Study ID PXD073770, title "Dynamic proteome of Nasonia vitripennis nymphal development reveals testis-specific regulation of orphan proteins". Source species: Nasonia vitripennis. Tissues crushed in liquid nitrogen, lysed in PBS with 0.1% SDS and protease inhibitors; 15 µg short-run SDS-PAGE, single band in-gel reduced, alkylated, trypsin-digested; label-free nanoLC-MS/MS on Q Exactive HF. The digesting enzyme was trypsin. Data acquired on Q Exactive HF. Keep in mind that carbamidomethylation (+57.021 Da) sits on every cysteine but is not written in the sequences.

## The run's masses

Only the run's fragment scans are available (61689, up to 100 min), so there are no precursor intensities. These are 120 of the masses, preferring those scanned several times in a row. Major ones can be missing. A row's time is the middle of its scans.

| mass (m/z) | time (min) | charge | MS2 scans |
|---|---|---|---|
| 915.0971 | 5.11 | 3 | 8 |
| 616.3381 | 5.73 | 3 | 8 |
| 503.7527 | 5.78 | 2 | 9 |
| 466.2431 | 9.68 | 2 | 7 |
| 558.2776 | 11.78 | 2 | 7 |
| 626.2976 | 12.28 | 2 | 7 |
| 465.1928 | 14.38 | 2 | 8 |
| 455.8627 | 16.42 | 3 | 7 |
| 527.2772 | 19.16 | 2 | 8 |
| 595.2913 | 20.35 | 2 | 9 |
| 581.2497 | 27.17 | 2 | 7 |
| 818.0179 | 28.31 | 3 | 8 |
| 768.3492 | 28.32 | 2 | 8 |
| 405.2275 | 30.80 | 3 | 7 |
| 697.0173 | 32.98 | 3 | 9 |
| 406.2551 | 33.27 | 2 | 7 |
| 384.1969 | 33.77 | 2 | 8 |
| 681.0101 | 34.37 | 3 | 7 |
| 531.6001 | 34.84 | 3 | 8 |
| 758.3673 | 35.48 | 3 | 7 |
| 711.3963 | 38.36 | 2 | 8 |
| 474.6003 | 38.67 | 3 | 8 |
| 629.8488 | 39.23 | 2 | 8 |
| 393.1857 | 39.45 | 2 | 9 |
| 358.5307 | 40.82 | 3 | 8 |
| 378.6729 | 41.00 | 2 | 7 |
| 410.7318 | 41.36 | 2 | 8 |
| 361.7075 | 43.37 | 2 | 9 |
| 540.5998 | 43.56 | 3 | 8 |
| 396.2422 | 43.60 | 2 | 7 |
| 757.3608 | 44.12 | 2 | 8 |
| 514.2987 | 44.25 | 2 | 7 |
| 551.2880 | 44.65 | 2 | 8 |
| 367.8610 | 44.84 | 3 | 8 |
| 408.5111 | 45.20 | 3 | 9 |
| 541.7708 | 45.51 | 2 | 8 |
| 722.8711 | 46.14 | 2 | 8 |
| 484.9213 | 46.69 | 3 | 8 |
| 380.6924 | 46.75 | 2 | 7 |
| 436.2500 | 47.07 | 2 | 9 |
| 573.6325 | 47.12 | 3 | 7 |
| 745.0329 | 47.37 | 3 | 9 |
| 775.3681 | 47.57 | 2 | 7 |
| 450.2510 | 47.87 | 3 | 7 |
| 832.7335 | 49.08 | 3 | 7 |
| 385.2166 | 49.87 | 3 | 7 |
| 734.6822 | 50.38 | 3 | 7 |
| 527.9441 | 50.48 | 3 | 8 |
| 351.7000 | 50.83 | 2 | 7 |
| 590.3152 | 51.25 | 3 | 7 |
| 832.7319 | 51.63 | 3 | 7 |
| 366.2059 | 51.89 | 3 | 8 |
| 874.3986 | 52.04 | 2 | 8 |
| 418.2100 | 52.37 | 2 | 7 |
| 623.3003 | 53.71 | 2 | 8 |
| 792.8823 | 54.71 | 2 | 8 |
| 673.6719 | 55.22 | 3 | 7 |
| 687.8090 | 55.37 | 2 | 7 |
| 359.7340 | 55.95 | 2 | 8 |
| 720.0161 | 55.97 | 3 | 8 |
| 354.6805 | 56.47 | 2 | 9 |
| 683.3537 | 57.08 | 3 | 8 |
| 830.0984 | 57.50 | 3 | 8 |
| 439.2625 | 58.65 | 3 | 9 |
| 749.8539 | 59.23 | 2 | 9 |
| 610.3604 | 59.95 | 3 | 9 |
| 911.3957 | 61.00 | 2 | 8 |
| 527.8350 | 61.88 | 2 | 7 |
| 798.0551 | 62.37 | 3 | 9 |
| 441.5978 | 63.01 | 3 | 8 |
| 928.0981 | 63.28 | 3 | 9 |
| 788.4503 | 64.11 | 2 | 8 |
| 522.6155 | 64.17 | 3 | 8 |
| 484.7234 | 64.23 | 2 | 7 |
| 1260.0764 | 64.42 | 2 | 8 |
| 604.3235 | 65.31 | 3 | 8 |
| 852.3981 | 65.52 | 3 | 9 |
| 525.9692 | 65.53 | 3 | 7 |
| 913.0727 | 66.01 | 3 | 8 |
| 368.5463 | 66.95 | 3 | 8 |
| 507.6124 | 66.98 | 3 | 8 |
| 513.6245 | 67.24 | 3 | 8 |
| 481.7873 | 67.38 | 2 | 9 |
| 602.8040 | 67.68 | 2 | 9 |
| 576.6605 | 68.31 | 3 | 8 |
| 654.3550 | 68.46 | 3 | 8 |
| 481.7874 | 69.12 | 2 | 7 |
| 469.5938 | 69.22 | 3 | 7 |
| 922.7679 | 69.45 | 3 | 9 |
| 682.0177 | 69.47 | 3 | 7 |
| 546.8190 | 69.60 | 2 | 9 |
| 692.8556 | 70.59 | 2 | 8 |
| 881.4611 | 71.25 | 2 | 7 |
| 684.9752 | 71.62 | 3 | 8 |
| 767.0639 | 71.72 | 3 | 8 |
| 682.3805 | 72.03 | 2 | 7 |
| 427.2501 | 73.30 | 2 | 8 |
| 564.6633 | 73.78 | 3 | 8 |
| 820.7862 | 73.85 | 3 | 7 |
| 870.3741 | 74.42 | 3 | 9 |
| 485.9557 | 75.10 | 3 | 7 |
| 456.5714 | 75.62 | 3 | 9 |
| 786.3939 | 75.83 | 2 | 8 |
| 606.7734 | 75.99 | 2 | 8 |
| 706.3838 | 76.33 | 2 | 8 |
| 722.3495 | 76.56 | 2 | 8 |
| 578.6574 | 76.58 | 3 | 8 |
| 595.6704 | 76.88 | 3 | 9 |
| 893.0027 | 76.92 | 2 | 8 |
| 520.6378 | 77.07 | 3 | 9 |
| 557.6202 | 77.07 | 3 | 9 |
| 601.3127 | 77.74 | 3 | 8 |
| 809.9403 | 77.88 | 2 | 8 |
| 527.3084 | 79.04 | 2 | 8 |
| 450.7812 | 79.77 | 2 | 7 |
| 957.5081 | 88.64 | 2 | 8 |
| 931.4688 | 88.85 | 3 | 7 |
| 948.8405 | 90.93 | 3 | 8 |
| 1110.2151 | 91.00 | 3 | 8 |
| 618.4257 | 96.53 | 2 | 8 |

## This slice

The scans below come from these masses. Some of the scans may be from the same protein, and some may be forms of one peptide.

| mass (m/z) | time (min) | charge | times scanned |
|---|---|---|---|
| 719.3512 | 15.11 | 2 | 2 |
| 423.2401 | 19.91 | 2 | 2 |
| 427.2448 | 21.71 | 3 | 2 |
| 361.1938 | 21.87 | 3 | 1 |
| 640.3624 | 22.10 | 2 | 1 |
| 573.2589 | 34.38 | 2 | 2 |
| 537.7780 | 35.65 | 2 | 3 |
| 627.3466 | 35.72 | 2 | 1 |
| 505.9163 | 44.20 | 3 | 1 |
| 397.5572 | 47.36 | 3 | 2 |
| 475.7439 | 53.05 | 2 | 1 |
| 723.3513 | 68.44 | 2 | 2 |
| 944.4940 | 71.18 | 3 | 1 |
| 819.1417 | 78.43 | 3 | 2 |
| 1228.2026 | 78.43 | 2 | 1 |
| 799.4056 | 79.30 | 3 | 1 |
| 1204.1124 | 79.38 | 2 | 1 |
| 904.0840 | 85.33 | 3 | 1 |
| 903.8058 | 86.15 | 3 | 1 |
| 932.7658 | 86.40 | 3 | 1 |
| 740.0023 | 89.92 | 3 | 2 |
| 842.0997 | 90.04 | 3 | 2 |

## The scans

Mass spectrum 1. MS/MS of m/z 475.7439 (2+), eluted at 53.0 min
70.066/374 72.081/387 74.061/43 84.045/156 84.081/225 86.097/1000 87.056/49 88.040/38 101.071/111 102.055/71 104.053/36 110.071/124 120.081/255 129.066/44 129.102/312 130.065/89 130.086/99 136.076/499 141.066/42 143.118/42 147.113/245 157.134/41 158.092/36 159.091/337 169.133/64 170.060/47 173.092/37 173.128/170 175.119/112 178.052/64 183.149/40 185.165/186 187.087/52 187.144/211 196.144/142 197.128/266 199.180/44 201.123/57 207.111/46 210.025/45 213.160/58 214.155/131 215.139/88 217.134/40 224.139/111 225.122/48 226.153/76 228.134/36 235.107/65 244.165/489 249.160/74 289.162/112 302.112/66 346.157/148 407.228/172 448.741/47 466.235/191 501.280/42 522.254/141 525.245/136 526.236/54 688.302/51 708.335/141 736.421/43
Matched peaks:
147.11 y1 +K
244.17 y2 +P
407.23 y3 +Y
522.25 y4 +D
708.34 y5 +W
129.10 y1-H2O
130.09 y1-NH3
226.15 y2-H2O
346.16 y5-NH3²⁺
224.14 b2-H2O
225.12 b2-NH3
525.25 b4-H2O
688.30 b5-H2O
101.07 a1
214.16 a2
466.24 parent-H2O²⁺
302.11 int WD
70.07 immonium P
84.05 immonium Q-NH3
84.08 immonium K-NH3
86.10 immonium L/I
88.04 immonium D
136.08 immonium Y
159.09 immonium W
Assignment: QLWDYPK picked at isotope +1, probability 99%
From: Prolyl endopeptidase (A0A7M7LLY6)

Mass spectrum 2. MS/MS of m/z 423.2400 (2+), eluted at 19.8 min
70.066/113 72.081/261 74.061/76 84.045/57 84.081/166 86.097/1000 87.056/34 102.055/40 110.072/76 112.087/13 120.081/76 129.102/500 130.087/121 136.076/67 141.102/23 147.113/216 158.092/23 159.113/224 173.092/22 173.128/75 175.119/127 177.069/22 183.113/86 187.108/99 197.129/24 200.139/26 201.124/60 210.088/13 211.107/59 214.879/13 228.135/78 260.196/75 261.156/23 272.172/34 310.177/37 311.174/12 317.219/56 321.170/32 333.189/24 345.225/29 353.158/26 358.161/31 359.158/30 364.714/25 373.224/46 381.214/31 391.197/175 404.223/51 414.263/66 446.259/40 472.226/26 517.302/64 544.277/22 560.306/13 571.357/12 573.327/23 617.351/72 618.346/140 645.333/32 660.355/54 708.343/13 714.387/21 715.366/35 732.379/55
Matched peaks:
147.11 y1 +K
260.20 y2 +I
317.22 y3 +G
446.26 y4 +E
517.30 y5 +A
618.35 y6 +T
228.14 b2 +LN
129.10 y1-H2O
130.09 y1-NH3
715.37 y7-NH3
211.11 b2-NH3
311.17 b3-H2O
200.14 a2
359.16 int TAEG
74.06 immonium T
84.05 immonium E-H2O
84.08 immonium K-NH3
86.10 immonium L/I
87.06 immonium N
102.06 immonium E
Assignment: LNTAEGIK, probability 99%
From: Prolyl endopeptidase (A0A7M7LLY6)

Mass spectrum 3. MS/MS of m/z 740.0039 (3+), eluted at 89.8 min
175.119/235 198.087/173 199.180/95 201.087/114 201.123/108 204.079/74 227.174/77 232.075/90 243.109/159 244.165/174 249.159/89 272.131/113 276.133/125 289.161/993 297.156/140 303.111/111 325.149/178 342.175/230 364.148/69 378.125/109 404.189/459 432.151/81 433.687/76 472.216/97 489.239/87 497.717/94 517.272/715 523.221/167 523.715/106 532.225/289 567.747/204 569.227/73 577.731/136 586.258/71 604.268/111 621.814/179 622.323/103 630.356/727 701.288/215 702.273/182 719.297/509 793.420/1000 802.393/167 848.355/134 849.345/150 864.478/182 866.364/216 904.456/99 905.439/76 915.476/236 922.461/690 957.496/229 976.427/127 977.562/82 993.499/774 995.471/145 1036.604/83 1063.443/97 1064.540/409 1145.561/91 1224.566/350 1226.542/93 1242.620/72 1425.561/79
Matched peaks:
175.12 y1 +R
289.16 y2 +N
404.19 y3 +D
517.27 y4 +I
630.36 y5 +L
793.42 y6 +Y
922.46 y7 +E
993.50 y8 +A
1064.54 y9 +A
1224.57 y10 +C
243.11 b2 +QN
342.18 b3 +V
604.27 b5 +FD
719.30 b6 +D
866.36 b7 +F
1425.56 b12
904.46 y7-H2O
905.44 y7-NH3
325.15 b3-NH3
472.22 b4-NH3
586.26 b5-H2O
701.29 b6-H2O
702.27 b6-NH3
848.36 b7-H2O
849.35 b7-NH3
199.18 int LI-CO
201.09 int AE
204.08 int CA-CO
227.17 int LI
232.08 int CA
276.13 int FQ
303.11 int CAA
364.15 int AEY
432.15 int CAAE
Assignment: QNVFDDFQCAAEYLIDNR, probability 99%
From: Prolyl endopeptidase (A0A7M7LLY6)

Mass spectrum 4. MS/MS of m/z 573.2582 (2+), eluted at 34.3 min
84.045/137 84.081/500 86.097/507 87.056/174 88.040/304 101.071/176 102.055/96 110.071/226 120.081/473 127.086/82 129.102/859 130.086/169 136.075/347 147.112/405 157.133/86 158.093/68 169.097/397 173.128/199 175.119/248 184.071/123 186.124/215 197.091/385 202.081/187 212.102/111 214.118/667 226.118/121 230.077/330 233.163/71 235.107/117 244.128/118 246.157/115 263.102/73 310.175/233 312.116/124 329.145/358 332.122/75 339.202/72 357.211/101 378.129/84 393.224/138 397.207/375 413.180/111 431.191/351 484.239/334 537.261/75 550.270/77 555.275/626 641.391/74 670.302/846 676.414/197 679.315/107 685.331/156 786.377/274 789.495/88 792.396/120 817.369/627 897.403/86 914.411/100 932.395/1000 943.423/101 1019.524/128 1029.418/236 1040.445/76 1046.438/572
Matched peaks:
147.11 y1 +K
310.18 y2 +Y
397.21 y3 +S
484.24 y4 +S
555.28 y5 +A
670.30 y6 +D
817.37 y7 +F
932.40 y8 +D
1046.44 y9 +N
214.12 b2 +VN
329.15 b3 +D
129.10 y1-H2O
130.09 y1-NH3
537.26 y5-H2O
1029.42 y9-NH3
197.09 b2-NH3
312.12 b3-NH3
186.12 a2
202.08 int ND-CO
230.08 int ND
235.11 int DF-CO
263.10 int DF
378.13 int DFD
84.08 immonium K-NH3
87.06 immonium N
88.04 immonium D
120.08 immonium F
136.08 immonium Y
Assignment: VNDFDASSYK, probability 99%
From: Prolyl endopeptidase (A0A7M7LLY6)

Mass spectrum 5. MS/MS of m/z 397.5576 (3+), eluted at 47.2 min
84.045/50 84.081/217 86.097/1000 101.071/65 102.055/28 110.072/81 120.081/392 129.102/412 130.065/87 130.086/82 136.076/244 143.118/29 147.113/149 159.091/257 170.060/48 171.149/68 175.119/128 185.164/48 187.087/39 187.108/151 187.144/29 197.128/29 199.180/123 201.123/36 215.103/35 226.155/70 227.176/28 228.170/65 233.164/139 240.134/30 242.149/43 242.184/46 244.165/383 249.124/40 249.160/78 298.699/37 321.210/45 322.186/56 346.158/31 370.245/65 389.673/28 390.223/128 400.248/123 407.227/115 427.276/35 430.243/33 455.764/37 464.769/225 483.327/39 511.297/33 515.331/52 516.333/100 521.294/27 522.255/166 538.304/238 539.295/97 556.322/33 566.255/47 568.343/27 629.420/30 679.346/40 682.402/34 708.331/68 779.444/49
Matched peaks:
147.11 y1 +K
244.17 y2 +P
407.23 y3 +Y
522.26 y4 +D
708.33 y5 +W
539.30 y8²⁺ +KQL
242.18 b2 +LK
370.25 b3 +Q
483.33 b4 +L
129.10 y1-H2O
130.09 y1-NH3
226.16 y2-H2O
346.16 y5-NH3²⁺
233.16 b4-H2O²⁺
242.15 int QL
556.32 int KQLW
84.05 immonium Q-NH3
84.08 immonium K-NH3
86.10 immonium L/I
101.07 immonium Q
136.08 immonium Y
159.09 immonium W
Assignment: LKQLWDYPK, probability 99%
From: Prolyl endopeptidase (A0A7M7LLY6)

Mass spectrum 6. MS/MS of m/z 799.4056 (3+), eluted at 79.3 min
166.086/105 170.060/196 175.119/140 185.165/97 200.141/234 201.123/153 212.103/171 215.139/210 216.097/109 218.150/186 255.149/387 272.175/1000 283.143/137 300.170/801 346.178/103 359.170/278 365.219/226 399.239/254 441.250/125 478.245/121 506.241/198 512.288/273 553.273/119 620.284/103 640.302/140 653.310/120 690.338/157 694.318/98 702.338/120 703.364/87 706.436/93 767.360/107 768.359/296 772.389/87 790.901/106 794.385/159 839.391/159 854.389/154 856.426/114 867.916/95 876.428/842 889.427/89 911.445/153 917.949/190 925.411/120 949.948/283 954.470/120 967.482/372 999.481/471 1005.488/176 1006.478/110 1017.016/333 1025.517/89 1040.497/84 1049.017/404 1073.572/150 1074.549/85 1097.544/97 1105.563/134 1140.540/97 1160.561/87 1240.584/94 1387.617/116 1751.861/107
Matched peaks:
218.15 y2 +AK
365.22 y3 +F
512.29 y4 +F
1751.86 y14
876.43 y14²⁺
949.95 y15²⁺ +M(+15.99)
999.48 y16²⁺ +V
1049.02 y17²⁺ +V
1105.56 y18²⁺ +L
300.17 b2 +WL
399.24 b3 +V
200.14 y2-H2O
201.12 y2-NH3
867.92 y14-NH3²⁺
917.95 y15-CH4SO²⁺
967.48 y16-CH4SO²⁺
1017.02 y17-CH4SO²⁺
1040.50 y17-NH3²⁺
272.18 a2
346.18 int VVM(+15.99)
Assignment: WLVVM(+15.99)PQQECRDNLVFFAK, probability 90%
From: Prolyl endopeptidase (A0A7M7LLY6)

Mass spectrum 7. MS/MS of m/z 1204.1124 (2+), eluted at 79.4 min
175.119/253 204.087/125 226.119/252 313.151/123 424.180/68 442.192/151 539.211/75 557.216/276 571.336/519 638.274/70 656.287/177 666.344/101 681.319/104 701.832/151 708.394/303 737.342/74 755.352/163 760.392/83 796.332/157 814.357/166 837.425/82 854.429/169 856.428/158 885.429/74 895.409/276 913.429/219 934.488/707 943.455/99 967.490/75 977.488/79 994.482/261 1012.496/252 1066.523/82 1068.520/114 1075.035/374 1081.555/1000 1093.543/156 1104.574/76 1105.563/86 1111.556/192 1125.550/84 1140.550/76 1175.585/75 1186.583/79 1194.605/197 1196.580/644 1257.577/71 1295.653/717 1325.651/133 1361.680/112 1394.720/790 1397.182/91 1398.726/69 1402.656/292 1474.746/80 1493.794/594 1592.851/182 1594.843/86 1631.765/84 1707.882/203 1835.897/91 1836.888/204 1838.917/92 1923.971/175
Matched peaks:
175.12 y1 +R
571.34 y4 +PLW
708.39 y5 +H
837.43 y6 +E
934.49 y7 +P
1081.56 y8 +F
1196.58 y9 +D
1295.65 y10 +V
1394.72 y11 +V
1493.79 y12 +V
1592.85 y13 +V
1707.88 y14 +D
1923.97 y16 +SE
1075.04 y18²⁺ +PQ
1125.55 y19²⁺ +T
814.36 b8
913.43 b9 +V
1012.50 b10 +V
1111.56 b11 +V
1325.65 b13 +VD
1835.90 b17
1066.52 y18-NH3²⁺
681.32 b7-H2O
796.33 b8-H2O
895.41 b9-H2O
994.48 b10-H2O
1093.54 b11-H2O
885.43 a9
1194.61 parent-H2O²⁺
226.12 int PQ
313.15 int PQS
442.19 int PQSE
557.22 int PQSED
656.29 int PQSEDV
1836.89 b17 13C
Assignment: VGTPQSEDVVVVDFPEHPLWR picked at isotope +1, probability 99%
From: Prolyl endopeptidase (A0A7M7LLY6)

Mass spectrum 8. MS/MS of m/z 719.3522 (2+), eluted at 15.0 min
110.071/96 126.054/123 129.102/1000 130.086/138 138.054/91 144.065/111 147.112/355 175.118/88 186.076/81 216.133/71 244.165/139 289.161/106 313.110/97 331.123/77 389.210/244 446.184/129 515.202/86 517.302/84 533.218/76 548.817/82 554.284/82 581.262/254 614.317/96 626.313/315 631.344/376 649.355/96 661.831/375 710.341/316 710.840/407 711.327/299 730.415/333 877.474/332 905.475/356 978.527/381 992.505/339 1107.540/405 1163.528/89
Matched peaks:
147.11 y1 +K
389.21 y3 +NQ
517.30 y4 +K
631.34 y5 +N
730.42 y6 +V
877.47 y7 +F
978.53 y8 +T
554.28 y9²⁺ +E
626.31 y11²⁺ +GS
331.12 b4
1163.53 b11
129.10 y1-H2O
130.09 y1-NH3
614.32 y5-NH3
313.11 b4-H2O
710.34 parent-H2O²⁺
710.84 parent-NH3²⁺
Assignment: ADGSETFVNKNQK, probability 99%
From: Prolyl endopeptidase (A0A7M7LLY6)
Likely co-fragmented peptide: DSKDSPVKYEGGR, 2+, precursor 719.35. Ions: y1 175.12, y3 289.16, b4 446.18, b5 533.22, y5 581.26, y8 905.48, y9 992.51

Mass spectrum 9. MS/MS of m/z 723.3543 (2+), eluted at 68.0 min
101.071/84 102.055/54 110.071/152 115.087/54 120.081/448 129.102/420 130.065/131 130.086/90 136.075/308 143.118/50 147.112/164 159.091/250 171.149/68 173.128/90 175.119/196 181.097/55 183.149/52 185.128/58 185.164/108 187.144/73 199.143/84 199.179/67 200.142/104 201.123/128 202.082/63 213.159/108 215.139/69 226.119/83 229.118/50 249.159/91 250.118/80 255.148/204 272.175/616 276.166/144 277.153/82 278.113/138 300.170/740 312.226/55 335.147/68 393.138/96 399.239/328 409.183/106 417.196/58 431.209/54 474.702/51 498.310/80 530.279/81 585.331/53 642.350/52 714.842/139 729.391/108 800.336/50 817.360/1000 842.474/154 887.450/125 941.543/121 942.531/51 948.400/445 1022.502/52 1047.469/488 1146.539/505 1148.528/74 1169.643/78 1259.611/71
Compared with scan 6, this peptide measures about 950.50 Da lighter. The peaks in common include that scan's b2 and b3. Moved by the same mass, divided by the ion's charge: scan 6's y15²⁺ to 474.70 (y7²⁺ here).
Matched peaks:
175.12 y1 +R
335.15 y2 +C
817.36 y6
409.18 y6²⁺
948.40 y7 +M
474.70 y7²⁺
1047.47 y8 +V
1146.54 y9 +V
1259.61 y10 +L
300.17 b2 +WL
399.24 b3 +V
498.31 b4 +V
800.34 y6-NH3
272.18 a2
714.84 parent-NH3²⁺
171.15 int VV-CO
185.16 int LV-CO
199.14 int VV
213.16 int LV
226.12 int PQ
312.23 int LVV
101.07 immonium Q
102.06 immonium E
159.09 immonium W
Assignment: WLVVMPQQECR, probability 99%
From: Prolyl endopeptidase (A0A7M7LLY6)
Likely co-fragmented peptide: NYDIVLSPQEIR, 2+, precursor 723.88. Ions: b2 278.11, b3 393.14, y6 729.39, y7 842.47, y8 941.54, y10 1169.64

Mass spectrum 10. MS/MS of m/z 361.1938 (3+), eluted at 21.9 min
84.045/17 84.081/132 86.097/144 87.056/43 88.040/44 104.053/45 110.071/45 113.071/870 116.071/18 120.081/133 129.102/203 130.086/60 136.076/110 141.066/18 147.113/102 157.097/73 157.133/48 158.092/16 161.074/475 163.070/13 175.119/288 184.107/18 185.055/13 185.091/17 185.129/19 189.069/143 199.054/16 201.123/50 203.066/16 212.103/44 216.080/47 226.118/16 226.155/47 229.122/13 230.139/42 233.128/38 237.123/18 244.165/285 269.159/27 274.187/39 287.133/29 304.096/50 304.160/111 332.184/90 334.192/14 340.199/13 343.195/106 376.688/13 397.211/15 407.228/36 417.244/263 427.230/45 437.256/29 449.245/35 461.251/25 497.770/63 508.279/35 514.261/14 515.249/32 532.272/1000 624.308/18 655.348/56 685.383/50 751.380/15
Matched peaks:
147.11 y1 +K
244.17 y2 +P
407.23 y3 +Y
508.28 y4 +T
655.35 y5 +F
449.25 y7²⁺ +NK
497.77 y8²⁺ +P
332.18 y8³⁺
185.09 b2 +SP
427.23 b4 +NK
129.10 y1-H2O
130.09 y1-NH3
226.16 y2-H2O
157.10 a2
84.08 immonium K-NH3
87.06 immonium N
120.08 immonium F
136.08 immonium Y
Assignment: SPNKFTYPK, probability 99%
From: Prolyl endopeptidase (A0A7M7LLY6)

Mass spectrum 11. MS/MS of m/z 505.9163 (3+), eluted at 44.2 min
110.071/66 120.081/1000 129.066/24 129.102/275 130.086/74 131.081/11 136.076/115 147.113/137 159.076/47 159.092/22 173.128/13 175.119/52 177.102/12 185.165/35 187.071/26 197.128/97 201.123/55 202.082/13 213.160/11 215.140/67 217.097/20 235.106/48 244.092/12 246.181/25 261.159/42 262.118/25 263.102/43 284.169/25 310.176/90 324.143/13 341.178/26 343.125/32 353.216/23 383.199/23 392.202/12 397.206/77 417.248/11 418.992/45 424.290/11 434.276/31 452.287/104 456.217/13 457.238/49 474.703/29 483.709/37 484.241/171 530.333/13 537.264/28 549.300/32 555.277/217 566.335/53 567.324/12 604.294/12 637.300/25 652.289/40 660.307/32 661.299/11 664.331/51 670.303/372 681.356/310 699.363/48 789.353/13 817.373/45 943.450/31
Against scan 4, the neutral mass is about 370.23 Da heavier. Shared peaks include that scan's y1, y2, y3, y4, y5, y6 and y7. Shifted by that mass: that scan's b3 to 699.36 (b6 here).
Matched peaks:
147.11 y1 +K
310.18 y2 +Y
397.21 y3 +S
484.24 y4 +S
555.28 y5 +A
670.30 y6 +D
817.37 y7 +F
637.30 y11²⁺
699.36 b6
129.10 y1-H2O
130.09 y1-NH3
537.26 y5-H2O
652.29 y6-H2O
353.22 b3-H2O
452.29 b4-H2O
566.34 b5-H2O
681.36 b6-H2O
341.18 b6-H2O²⁺
943.45 b8-H2O
215.14 a2
131.08 int AS-CO
159.08 int AS
187.07 int DA
235.11 int DF-CO
263.10 int DF
457.24 int KVND
120.08 immonium F
136.08 immonium Y
Assignment: EIKVNDFDASSYK, probability 99%
From: Prolyl endopeptidase (A0A7M7LLY6)
Likely co-fragmented peptide: GGFSGGFNEGFGDHK, 3+, precursor 504.89. Ions: b3 262.12, y2 284.17, y4 456.22, y6 660.31, y7 789.35

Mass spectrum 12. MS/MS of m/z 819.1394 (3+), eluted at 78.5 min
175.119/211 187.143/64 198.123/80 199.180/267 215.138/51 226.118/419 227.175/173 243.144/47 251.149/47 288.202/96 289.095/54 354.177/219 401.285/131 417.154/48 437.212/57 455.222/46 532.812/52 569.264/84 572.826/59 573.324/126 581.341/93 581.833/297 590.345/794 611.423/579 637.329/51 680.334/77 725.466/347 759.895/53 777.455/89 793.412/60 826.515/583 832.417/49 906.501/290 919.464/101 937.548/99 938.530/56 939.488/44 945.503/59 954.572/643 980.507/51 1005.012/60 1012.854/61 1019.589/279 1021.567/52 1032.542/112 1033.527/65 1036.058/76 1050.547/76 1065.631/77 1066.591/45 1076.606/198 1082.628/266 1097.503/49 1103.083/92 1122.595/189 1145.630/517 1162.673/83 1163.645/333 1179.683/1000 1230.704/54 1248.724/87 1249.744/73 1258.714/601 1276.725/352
Matched peaks:
175.12 y1 +R
288.20 y2 +I
401.29 y3 +L
611.42 y5 +PI
725.47 y6 +N
826.52 y7 +T
954.57 y8 +Q
1082.63 y9 +Q
1179.68 y10 +P
590.35 y10²⁺
227.18 b2 +LI
777.46 b7
906.50 b8 +E
1019.59 b9 +I
1076.61 b10 +G
1163.65 b11 +S
1276.73 b12 +L
937.55 y8-NH3
532.81 y9-H2O²⁺
581.34 y10-H2O²⁺
581.83 y10-NH3²⁺
1145.63 b11-H2O
573.32 b11-H2O²⁺
1258.71 b12-H2O
199.18 a2
1248.72 a12
187.14 int TL-CO
198.12 int PQ-CO
215.14 int TL
226.12 int PQ
354.18 int PQQ
437.21 int HEIG
455.22 int PQQT
569.26 int PQQTN
Assignment: LIATLQHEIGSLPQQTNPILIR, probability 99%
From: Prolyl endopeptidase (A0A7M7LLY6)

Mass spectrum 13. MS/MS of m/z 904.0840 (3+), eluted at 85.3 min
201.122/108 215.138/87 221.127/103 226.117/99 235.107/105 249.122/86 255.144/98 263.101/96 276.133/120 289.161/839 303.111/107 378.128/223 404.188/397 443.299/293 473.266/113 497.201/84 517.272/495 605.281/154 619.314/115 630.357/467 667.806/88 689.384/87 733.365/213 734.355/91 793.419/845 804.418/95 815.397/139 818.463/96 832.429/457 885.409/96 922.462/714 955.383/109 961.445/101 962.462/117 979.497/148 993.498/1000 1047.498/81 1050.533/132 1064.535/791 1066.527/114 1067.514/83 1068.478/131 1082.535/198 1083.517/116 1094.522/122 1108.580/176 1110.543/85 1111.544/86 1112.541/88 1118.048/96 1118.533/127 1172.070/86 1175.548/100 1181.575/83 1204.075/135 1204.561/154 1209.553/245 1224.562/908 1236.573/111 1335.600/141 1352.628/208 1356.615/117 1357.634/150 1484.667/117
Matched peaks:
289.16 y2 +NR
404.19 y3 +D
517.27 y4 +I
630.36 y5 +L
793.42 y6 +Y
922.46 y7 +E
993.50 y8 +A
1064.54 y9 +A
1224.56 y10 +C
1352.63 y11 +Q
249.12 b2 +FT
619.31 b5 +NKQ
733.37 b6 +N
832.43 b7 +V
979.50 b8 +F
1094.52 b9 +D
1209.55 b10 +D
605.28 b10²⁺
1356.62 b11 +F
1484.67 b12 +Q
1047.50 y9-NH3
1335.60 y11-NH3
667.81 y11-H2O²⁺
815.40 b7-NH3
962.46 b8-NH3
221.13 a2
1066.53 a9
235.11 int FD-CO
263.10 int FD
276.13 int FQ
303.11 int CAA
378.13 int FDD
Assignment: FTNKQNVFDDFQCAAEYLIDNR picked at isotope +2, probability 99%
From: Prolyl endopeptidase (A0A7M7LLY6)

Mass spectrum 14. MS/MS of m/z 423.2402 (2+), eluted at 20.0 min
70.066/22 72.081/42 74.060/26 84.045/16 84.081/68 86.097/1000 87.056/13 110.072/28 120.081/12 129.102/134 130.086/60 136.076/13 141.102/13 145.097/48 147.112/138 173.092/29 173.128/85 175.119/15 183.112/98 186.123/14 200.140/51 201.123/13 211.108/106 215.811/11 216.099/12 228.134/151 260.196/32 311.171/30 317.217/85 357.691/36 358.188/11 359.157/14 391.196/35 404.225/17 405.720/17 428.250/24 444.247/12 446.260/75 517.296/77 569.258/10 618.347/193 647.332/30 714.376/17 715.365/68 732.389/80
Same precursor as scan 2 and at about the same time. Recurring here: that scan's b2, y1, y2, y3, y4, y5 and y6.
Matched peaks:
147.11 y1 +K
260.20 y2 +I
317.22 y3 +G
446.26 y4 +E
517.30 y5 +A
618.35 y6 +T
732.39 y7 +N
228.13 b2 +LN
129.10 y1-H2O
130.09 y1-NH3
428.25 y4-H2O
714.38 y7-H2O
715.37 y7-NH3
357.69 y7-H2O²⁺
358.19 y7-NH3²⁺
211.11 b2-NH3
311.17 b3-H2O
569.26 b6-NH3
200.14 a2
145.10 int TA-CO
173.09 int TA
216.10 int NT
359.16 int TAEG
74.06 immonium T
84.05 immonium E-H2O
84.08 immonium K-NH3
86.10 immonium L/I
87.06 immonium N
Assignment: LNTAEGIK, probability 99%
From: Prolyl endopeptidase (A0A7M7LLY6)

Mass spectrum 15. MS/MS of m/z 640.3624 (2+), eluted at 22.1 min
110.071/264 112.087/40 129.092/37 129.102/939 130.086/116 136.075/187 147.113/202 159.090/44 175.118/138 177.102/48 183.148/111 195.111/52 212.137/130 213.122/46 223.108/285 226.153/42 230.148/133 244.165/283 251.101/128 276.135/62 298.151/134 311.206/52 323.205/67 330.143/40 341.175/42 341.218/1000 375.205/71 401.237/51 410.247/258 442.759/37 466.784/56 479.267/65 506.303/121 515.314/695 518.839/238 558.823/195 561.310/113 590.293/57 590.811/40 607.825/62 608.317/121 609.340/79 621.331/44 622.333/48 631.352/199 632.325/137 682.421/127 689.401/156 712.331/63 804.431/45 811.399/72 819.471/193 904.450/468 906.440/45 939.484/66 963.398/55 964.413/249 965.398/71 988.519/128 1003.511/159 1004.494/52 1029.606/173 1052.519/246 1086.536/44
Matched peaks:
147.11 y1 +K
244.17 y2 +P
341.22 y3 +P
682.42 y6 +NVK
819.47 y7 +H
410.25 y7²⁺
466.78 y8²⁺ +L
1029.61 y9 +P
515.31 y9²⁺
558.82 y10²⁺ +S
251.10 b2 +YS
712.33 b6
811.40 b7 +V
939.48 b8 +K
129.10 y1-H2O
130.09 y1-NH3
226.15 y2-H2O
323.21 y3-H2O
330.14 b3-H2O
223.11 a2
631.35 parent-H2O²⁺
195.11 int PP
479.27 int HNVK
561.31 int PLHNV
689.40 int PLHNVK
110.07 immonium H
136.08 immonium Y
Assignment: YSPLHNVKPPK, probability 99%
From: Prolyl endopeptidase (A0A7M7LLY6)

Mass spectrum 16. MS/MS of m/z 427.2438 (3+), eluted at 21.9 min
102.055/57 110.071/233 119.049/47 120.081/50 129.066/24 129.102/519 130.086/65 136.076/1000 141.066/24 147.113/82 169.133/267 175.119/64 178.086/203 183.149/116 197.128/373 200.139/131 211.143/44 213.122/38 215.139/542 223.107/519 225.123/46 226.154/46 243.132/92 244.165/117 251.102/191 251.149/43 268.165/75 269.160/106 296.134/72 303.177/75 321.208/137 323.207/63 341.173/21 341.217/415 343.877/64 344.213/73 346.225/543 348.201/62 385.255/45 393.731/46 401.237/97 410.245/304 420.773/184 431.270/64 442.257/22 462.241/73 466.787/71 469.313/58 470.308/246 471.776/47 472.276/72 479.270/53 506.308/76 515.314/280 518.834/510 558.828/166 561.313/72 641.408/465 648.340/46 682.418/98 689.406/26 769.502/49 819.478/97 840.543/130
The same neutral mass as scan 15, in a different charge state and at about the same time. Recurring here: scan 15's y2, y3, y6, y7, y7²⁺, y8²⁺, y9²⁺ and y10²⁺.
Matched peaks:
147.11 y1 +K
244.17 y2 +P
341.22 y3 +P
469.31 y4 +K
682.42 y6 +NV
819.48 y7 +H
410.25 y7²⁺
466.79 y8²⁺ +L
515.31 y9²⁺ +P
343.88 y9³⁺
558.83 y10²⁺ +S
251.10 b2 +YS
129.10 y1-H2O
130.09 y1-NH3
226.15 y2-H2O
323.21 y3-H2O
223.11 a2
348.20 int PLH
479.27 int HNVK
561.31 int PLHNV
689.41 int PLHNVK
110.07 immonium H
136.08 immonium Y
344.21 y9³⁺ 13C
Assignment: YSPLHNVKPPK, probability 99%
From: Prolyl endopeptidase (A0A7M7LLY6)
Likely co-fragmented peptide: ELPVAKPIKGAR, 3+, precursor 426.93. Ions: y1 175.12, b2 243.13, y3 303.18, y4 431.27, y6 641.41, y7 769.50, y8 840.54

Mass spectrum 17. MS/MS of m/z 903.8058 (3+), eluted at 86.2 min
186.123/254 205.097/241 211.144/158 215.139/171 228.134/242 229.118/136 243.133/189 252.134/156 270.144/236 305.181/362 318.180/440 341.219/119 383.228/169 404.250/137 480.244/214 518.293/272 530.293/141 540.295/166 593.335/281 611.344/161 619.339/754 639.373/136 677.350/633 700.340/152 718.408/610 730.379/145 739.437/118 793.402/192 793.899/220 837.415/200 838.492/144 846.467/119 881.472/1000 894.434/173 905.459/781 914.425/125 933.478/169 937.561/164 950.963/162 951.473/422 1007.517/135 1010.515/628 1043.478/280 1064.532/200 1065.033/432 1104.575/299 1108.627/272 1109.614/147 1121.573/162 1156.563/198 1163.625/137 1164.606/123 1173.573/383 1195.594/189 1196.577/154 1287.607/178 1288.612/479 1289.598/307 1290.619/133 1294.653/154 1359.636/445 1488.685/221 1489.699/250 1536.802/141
Matched peaks:
305.18 y3 +GTK
404.25 y4 +V
518.29 y5 +N
619.34 y6 +T
718.41 y7 +V
881.47 y8 +Y
1010.52 y9 +E
1173.57 y10 +Y
1288.61 y11 +D
1359.64 y12 +A
1488.69 y13 +E
186.12 b2 +GK
739.44 b7
838.49 b8 +V
937.56 b9 +V
1108.63 b11 +GN
1536.80 b15
1156.56 y10-NH3
639.37 int PLTEVV
1489.70 y13 13C
Assignment: GKLPLTEVVGNLEADYEYVTNVGTK, probability 99%
From: Prolyl endopeptidase (A0A7M7LLY6)

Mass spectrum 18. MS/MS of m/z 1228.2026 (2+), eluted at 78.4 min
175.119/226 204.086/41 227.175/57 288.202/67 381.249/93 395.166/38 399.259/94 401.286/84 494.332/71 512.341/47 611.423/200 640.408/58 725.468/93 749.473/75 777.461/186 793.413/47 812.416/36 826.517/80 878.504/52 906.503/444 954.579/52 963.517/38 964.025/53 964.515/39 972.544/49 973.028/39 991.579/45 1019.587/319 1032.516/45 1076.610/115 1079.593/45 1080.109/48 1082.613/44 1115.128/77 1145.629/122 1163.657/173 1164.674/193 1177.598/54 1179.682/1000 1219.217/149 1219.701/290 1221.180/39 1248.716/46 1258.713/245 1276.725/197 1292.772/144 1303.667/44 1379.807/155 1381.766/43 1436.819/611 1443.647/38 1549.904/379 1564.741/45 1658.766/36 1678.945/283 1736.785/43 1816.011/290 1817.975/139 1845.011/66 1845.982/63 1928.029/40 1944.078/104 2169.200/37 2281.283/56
The same neutral mass as scan 12, in a different charge state and at about the same time. Shared peaks include that scan's y2, y3, y5, y6, y7, y8, y9 and y10.
Matched peaks:
175.12 y1 +R
288.20 y2 +I
401.29 y3 +L
611.42 y5 +PI
725.47 y6 +N
826.52 y7 +T
954.58 y8 +Q
1082.61 y9 +Q
1179.68 y10 +P
1292.77 y11 +L
1379.81 y12 +S
1436.82 y13 +G
1549.90 y14 +I
1678.95 y15 +E
1816.01 y16 +H
1944.08 y17 +Q
972.54 y17²⁺
1079.59 y19²⁺ +TL
1115.13 y20²⁺ +A
227.18 b2 +LI
399.26 b4 +AT
512.34 b5 +L
640.41 b6 +Q
777.46 b7 +H
906.50 b8 +E
1019.59 b9 +I
1076.61 b10 +G
1163.66 b11 +S
1276.73 b12 +L
1845.01 b17
2281.28 b21
963.52 y17-H2O²⁺
964.03 y17-NH3²⁺
381.25 b4-H2O
494.33 b5-H2O
1145.63 b11-H2O
1258.71 b12-H2O
878.50 a8
1219.22 parent-H2O²⁺
1219.70 parent-NH3²⁺
395.17 int QHE
Assignment: LIATLQHEIGSLPQQTNPILIR, probability 99%
From: Prolyl endopeptidase (A0A7M7LLY6)

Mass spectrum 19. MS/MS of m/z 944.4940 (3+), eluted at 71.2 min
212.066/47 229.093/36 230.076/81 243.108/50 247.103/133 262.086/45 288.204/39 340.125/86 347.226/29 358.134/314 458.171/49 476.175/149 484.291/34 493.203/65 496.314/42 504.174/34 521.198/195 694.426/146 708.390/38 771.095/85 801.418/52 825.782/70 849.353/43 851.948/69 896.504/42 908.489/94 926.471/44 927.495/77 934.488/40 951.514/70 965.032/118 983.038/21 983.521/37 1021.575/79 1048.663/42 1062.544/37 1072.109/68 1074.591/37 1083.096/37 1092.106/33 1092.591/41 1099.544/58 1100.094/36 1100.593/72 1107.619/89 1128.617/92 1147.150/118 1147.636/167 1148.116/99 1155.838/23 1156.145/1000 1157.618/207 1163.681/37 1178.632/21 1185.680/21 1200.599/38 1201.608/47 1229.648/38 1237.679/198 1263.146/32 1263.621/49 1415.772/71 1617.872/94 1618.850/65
Matched peaks:
347.23 y3 +SLK
484.29 y4 +H
694.43 y6 +PL
1048.66 y9 +RVV
1163.68 y10 +D
1415.77 y12 +HD
708.39 y12²⁺
801.42 y14²⁺ +AD
851.95 y15²⁺ +T
908.49 y16²⁺ +L
965.03 y17²⁺ +L
1021.58 y18²⁺ +L
1072.11 y19²⁺ +T
1107.62 y20²⁺ +A
1156.15 y21²⁺ +P
1237.68 y22²⁺ +Y
230.08 b3 +DGG
358.13 b4 +Q
521.20 b5 +Y
1147.15 y21-H2O²⁺
1147.64 y21-NH3²⁺
212.07 b3-H2O
340.13 b4-H2O
504.17 b5-NH3
493.20 a5
243.11 int GGQ
496.31 int PATLL
Assignment: DGGQYPATLLLTADHDDRVVPLHSLK, probability 99%
From: Prolyl endopeptidase (A0A7M7LLY6)

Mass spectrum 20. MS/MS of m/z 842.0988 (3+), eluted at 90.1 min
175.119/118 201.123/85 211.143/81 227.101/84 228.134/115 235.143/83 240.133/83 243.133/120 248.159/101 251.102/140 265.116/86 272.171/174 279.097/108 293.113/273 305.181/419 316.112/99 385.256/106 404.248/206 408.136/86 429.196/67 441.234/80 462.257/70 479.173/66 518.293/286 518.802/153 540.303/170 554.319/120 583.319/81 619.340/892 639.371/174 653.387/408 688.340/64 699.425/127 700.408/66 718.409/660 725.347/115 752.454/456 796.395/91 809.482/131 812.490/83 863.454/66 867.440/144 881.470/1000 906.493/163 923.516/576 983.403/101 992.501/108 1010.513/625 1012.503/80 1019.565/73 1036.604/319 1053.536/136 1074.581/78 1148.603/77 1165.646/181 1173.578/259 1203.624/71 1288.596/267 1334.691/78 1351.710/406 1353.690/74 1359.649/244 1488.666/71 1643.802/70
Against scan 17, this peptide measures about 185.12 Da lighter. Recurring here: that scan's y6, y7, y8, y9, y10, y11, y12 and y13. Shifted by that mass: that scan's b7 to 554.32 (b5 here), b8 to 653.39 (b6 here), b9 to 752.45 (b7 here), b11 to 923.52 (b9 here), b15 to 1351.71 (b13 here).
Matched peaks:
248.16 y2 +TK
305.18 y3 +G
404.25 y4 +V
518.29 y5 +N
619.34 y6 +T
718.41 y7 +V
881.47 y8 +Y
441.23 y8²⁺
1010.51 y9 +E
1173.58 y10 +Y
1288.60 y11 +D
1359.65 y12 +A
1488.67 y13 +E
211.14 b2 +LP
554.32 b5 +LTE
653.39 b6 +V
752.45 b7 +V
809.48 b8 +G
923.52 b9 +N
1036.60 b10 +L
1165.65 b11 +E
1351.71 b13 +AD
1643.80 b15 +YE
863.45 y8-H2O
992.50 y9-H2O
906.49 b9-NH3
1019.57 b10-NH3
1148.60 b11-NH3
1334.69 b13-NH3
201.12 int VT
228.13 int NL
243.13 int LE
251.10 int DY-CO
265.12 int YE-CO
279.10 int DY
293.11 int YE
316.11 int EAD
408.14 int DYE
429.20 int LEAD
479.17 int EADY
540.30 int PLTEV
639.37 int PLTEVV
Assignment: LPLTEVVGNLEADYEYVTNVGTK, probability 98%
From: Prolyl endopeptidase (A0A7M7LLY6)

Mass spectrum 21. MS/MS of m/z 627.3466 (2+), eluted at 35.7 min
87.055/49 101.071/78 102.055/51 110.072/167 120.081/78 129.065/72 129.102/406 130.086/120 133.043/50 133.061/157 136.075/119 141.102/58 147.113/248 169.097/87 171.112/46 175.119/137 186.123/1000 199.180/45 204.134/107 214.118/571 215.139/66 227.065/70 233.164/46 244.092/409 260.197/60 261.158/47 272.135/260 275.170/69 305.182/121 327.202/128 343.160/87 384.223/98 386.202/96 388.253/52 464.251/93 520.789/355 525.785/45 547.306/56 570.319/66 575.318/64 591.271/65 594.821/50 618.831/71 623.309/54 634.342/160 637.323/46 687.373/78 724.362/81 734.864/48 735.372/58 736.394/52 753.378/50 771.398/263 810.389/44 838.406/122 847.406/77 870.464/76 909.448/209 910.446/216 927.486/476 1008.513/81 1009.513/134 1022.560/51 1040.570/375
Matched peaks:
147.11 y1 +K
204.13 y2 +G
305.18 y3 +T
547.31 y5 +LE
634.34 y6 +S
771.40 y7 +H
386.20 y7²⁺
870.46 y8 +V
927.49 y9 +G
464.25 y9²⁺
1040.57 y10 +L
520.79 y10²⁺
570.32 y11²⁺ +V
214.12 b2 +NV
327.20 b3 +L
384.22 b4 +G
525.79 b10²⁺
129.10 y1-H2O
130.09 y1-NH3
1022.56 y10-H2O
87.06 a1
186.12 a2
618.83 parent-NH3²⁺
171.11 int LG
102.06 immonium E
110.07 immonium H
Assignment: NVLGVHSLETGK, probability 99%
From: Prolyl endopeptidase (A0A7M7LLY6)
Likely co-fragmented peptide: DQVANSSFVER, 2+, precursor 626.30. Ions: y1 175.12, b2 244.09, b3 343.16, y6 724.36, y7 838.41, y9 1008.51

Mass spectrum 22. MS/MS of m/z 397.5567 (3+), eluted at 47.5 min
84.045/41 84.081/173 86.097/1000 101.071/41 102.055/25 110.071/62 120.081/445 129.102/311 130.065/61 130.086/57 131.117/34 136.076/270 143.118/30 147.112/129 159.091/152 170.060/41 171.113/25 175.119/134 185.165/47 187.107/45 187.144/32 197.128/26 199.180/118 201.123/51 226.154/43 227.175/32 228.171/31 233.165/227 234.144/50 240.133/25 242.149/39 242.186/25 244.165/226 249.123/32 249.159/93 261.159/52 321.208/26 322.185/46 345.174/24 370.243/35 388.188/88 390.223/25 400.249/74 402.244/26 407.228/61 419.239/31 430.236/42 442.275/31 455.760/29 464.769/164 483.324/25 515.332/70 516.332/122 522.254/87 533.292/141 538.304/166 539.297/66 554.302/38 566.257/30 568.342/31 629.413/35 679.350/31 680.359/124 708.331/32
The same precursor as scan 5 and at about the same time. Shared peaks include scan 5's b2, b3, b4, y1, y2, y3, y4 and y5.
Matched peaks:
147.11 y1 +K
244.17 y2 +P
407.23 y3 +Y
522.25 y4 +D
708.33 y5 +W
242.19 b2 +LK
370.24 b3 +Q
483.32 b4 +L
129.10 y1-H2O
130.09 y1-NH3
226.15 y2-H2O
233.17 b4-H2O²⁺
242.15 int QL
84.05 immonium Q-NH3
84.08 immonium K-NH3
86.10 immonium L/I
101.07 immonium Q
136.08 immonium Y
159.09 immonium W
Assignment: LKQLWDYPK, probability 99%
From: Prolyl endopeptidase (A0A7M7LLY6)

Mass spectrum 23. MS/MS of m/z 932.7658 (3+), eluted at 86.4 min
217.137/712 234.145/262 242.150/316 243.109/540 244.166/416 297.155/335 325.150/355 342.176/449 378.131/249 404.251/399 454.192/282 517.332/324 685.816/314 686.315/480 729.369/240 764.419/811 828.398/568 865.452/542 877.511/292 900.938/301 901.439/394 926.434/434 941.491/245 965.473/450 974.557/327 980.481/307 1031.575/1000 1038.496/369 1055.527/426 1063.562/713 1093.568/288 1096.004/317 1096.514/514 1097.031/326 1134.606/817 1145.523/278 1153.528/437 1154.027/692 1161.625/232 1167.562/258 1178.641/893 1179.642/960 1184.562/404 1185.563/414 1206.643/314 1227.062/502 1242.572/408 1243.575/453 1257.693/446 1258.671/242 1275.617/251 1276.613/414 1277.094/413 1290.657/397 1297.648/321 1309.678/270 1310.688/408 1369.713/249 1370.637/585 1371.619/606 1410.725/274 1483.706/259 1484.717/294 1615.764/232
Matched peaks:
244.17 y2 +PK
865.45 y7
980.48 y8 +D
1093.57 y9 +I
1206.64 y10 +L
1369.71 y11 +Y
900.94 y15²⁺
1038.50 y17²⁺ +FQ
1096.00 y18²⁺ +D
1153.53 y19²⁺ +D
1227.06 y20²⁺ +F
1276.61 y21²⁺ +V
243.11 b2 +QN
342.18 b3 +V
325.15 b3-NH3
926.43 parent-NH3³⁺
378.13 int FDD
901.44 y15²⁺ 13C
1096.51 y18²⁺ 13C
1154.03 y19²⁺ 13C
Assignment: QNVFDDFQCAAEYLIDNRYTSPK picked at isotope +2, probability 98%
From: Prolyl endopeptidase (A0A7M7LLY6)

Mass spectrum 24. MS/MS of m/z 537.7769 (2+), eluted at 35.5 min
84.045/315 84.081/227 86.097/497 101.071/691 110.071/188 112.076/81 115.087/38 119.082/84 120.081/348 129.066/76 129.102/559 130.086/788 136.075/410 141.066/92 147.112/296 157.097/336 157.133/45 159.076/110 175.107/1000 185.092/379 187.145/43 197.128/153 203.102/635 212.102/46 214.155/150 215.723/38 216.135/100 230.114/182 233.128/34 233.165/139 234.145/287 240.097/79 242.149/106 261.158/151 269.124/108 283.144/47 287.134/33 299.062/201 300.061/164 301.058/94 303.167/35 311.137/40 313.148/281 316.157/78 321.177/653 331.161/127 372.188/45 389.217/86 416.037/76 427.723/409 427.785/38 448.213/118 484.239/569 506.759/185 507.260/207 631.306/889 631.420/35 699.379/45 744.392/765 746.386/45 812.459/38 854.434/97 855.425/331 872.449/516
Matched peaks:
147.11 y1 +K
234.15 y2 +S
321.18 y3 +S
484.24 y4 +Y
631.31 y5 +F
316.16 y5²⁺
744.39 y6 +I
872.45 y7 +Q
203.10 b2 +TT
331.16 b3 +Q
129.10 y1-H2O
130.09 y1-NH3
216.14 y2-H2O
854.43 y7-H2O
855.43 y7-NH3
427.72 y7-H2O²⁺
185.09 b2-H2O
313.15 b3-H2O
175.11 a2
303.17 a3
212.10 int TQ-H2O
214.16 int QI-CO
230.11 int TQ
233.17 int IF-CO
242.15 int QI
261.16 int IF
283.14 int FY-CO
311.14 int FY
389.22 int QIF
84.05 immonium Q-NH3
84.08 immonium K-NH3
86.10 immonium L/I
101.07 immonium Q
120.08 immonium F
136.08 immonium Y
Assignment: TTQIFYSSK, probability 99%
From: Prolyl endopeptidase (A0A7M7LLY6)

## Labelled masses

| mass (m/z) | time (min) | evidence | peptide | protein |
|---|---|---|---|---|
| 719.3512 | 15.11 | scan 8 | ADGSETFVNKNQK | Prolyl endopeptidase (A0A7M7LLY6) |
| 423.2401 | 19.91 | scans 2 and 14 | LNTAEGIK | Prolyl endopeptidase (A0A7M7LLY6) |
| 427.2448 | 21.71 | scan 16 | YSPLHNVKPPK | Prolyl endopeptidase (A0A7M7LLY6) |
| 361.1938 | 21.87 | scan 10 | SPNKFTYPK | Prolyl endopeptidase (A0A7M7LLY6) |
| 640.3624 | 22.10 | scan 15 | YSPLHNVKPPK | Prolyl endopeptidase (A0A7M7LLY6) |
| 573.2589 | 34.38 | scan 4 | VNDFDASSYK | Prolyl endopeptidase (A0A7M7LLY6) |
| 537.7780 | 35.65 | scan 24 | TTQIFYSSK | Prolyl endopeptidase (A0A7M7LLY6) |
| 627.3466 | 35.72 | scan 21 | NVLGVHSLETGK | Prolyl endopeptidase (A0A7M7LLY6) |
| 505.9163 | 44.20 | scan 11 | EIKVNDFDASSYK | Prolyl endopeptidase (A0A7M7LLY6) |
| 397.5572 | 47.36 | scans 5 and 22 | LKQLWDYPK | Prolyl endopeptidase (A0A7M7LLY6) |
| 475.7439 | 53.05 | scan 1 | QLWDYPK picked at isotope +1 | Prolyl endopeptidase (A0A7M7LLY6) |
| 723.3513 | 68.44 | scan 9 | WLVVMPQQECR | Prolyl endopeptidase (A0A7M7LLY6) |
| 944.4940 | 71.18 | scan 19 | DGGQYPATLLLTADHDDRVVPLHSLK | Prolyl endopeptidase (A0A7M7LLY6) |
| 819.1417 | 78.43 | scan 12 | LIATLQHEIGSLPQQTNPILIR | Prolyl endopeptidase (A0A7M7LLY6) |
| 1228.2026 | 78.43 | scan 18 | LIATLQHEIGSLPQQTNPILIR | Prolyl endopeptidase (A0A7M7LLY6) |
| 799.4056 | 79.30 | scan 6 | WLVVM(+15.99)PQQECRDNLVFFAK | Prolyl endopeptidase (A0A7M7LLY6) |
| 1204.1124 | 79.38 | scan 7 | VGTPQSEDVVVVDFPEHPLWR picked at isotope +1 | Prolyl endopeptidase (A0A7M7LLY6) |
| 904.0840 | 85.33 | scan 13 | FTNKQNVFDDFQCAAEYLIDNR picked at isotope +2 | Prolyl endopeptidase (A0A7M7LLY6) |
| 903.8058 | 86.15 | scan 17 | GKLPLTEVVGNLEADYEYVTNVGTK | Prolyl endopeptidase (A0A7M7LLY6) |
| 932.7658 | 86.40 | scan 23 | QNVFDDFQCAAEYLIDNRYTSPK picked at isotope +2 | Prolyl endopeptidase (A0A7M7LLY6) |
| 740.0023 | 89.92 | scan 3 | QNVFDDFQCAAEYLIDNR | Prolyl endopeptidase (A0A7M7LLY6) |
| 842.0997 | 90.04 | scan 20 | LPLTEVVGNLEADYEYVTNVGTK | Prolyl endopeptidase (A0A7M7LLY6) |

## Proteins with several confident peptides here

- Scans 1, 2, 3, 4, 5, 6, 7, 8, 9, 10, 11, 12, 13, 14, 15, 16, 17, 18, 19, 20, 21, 22, 23 and 24: 20 peptides of Prolyl endopeptidase (A0A7M7LLY6). These scans cover residues 77-85, 144-152, 274-286, 292-312, 323-374, 434-445, 499-520, 595-621 and 689-747 of its 783 residues.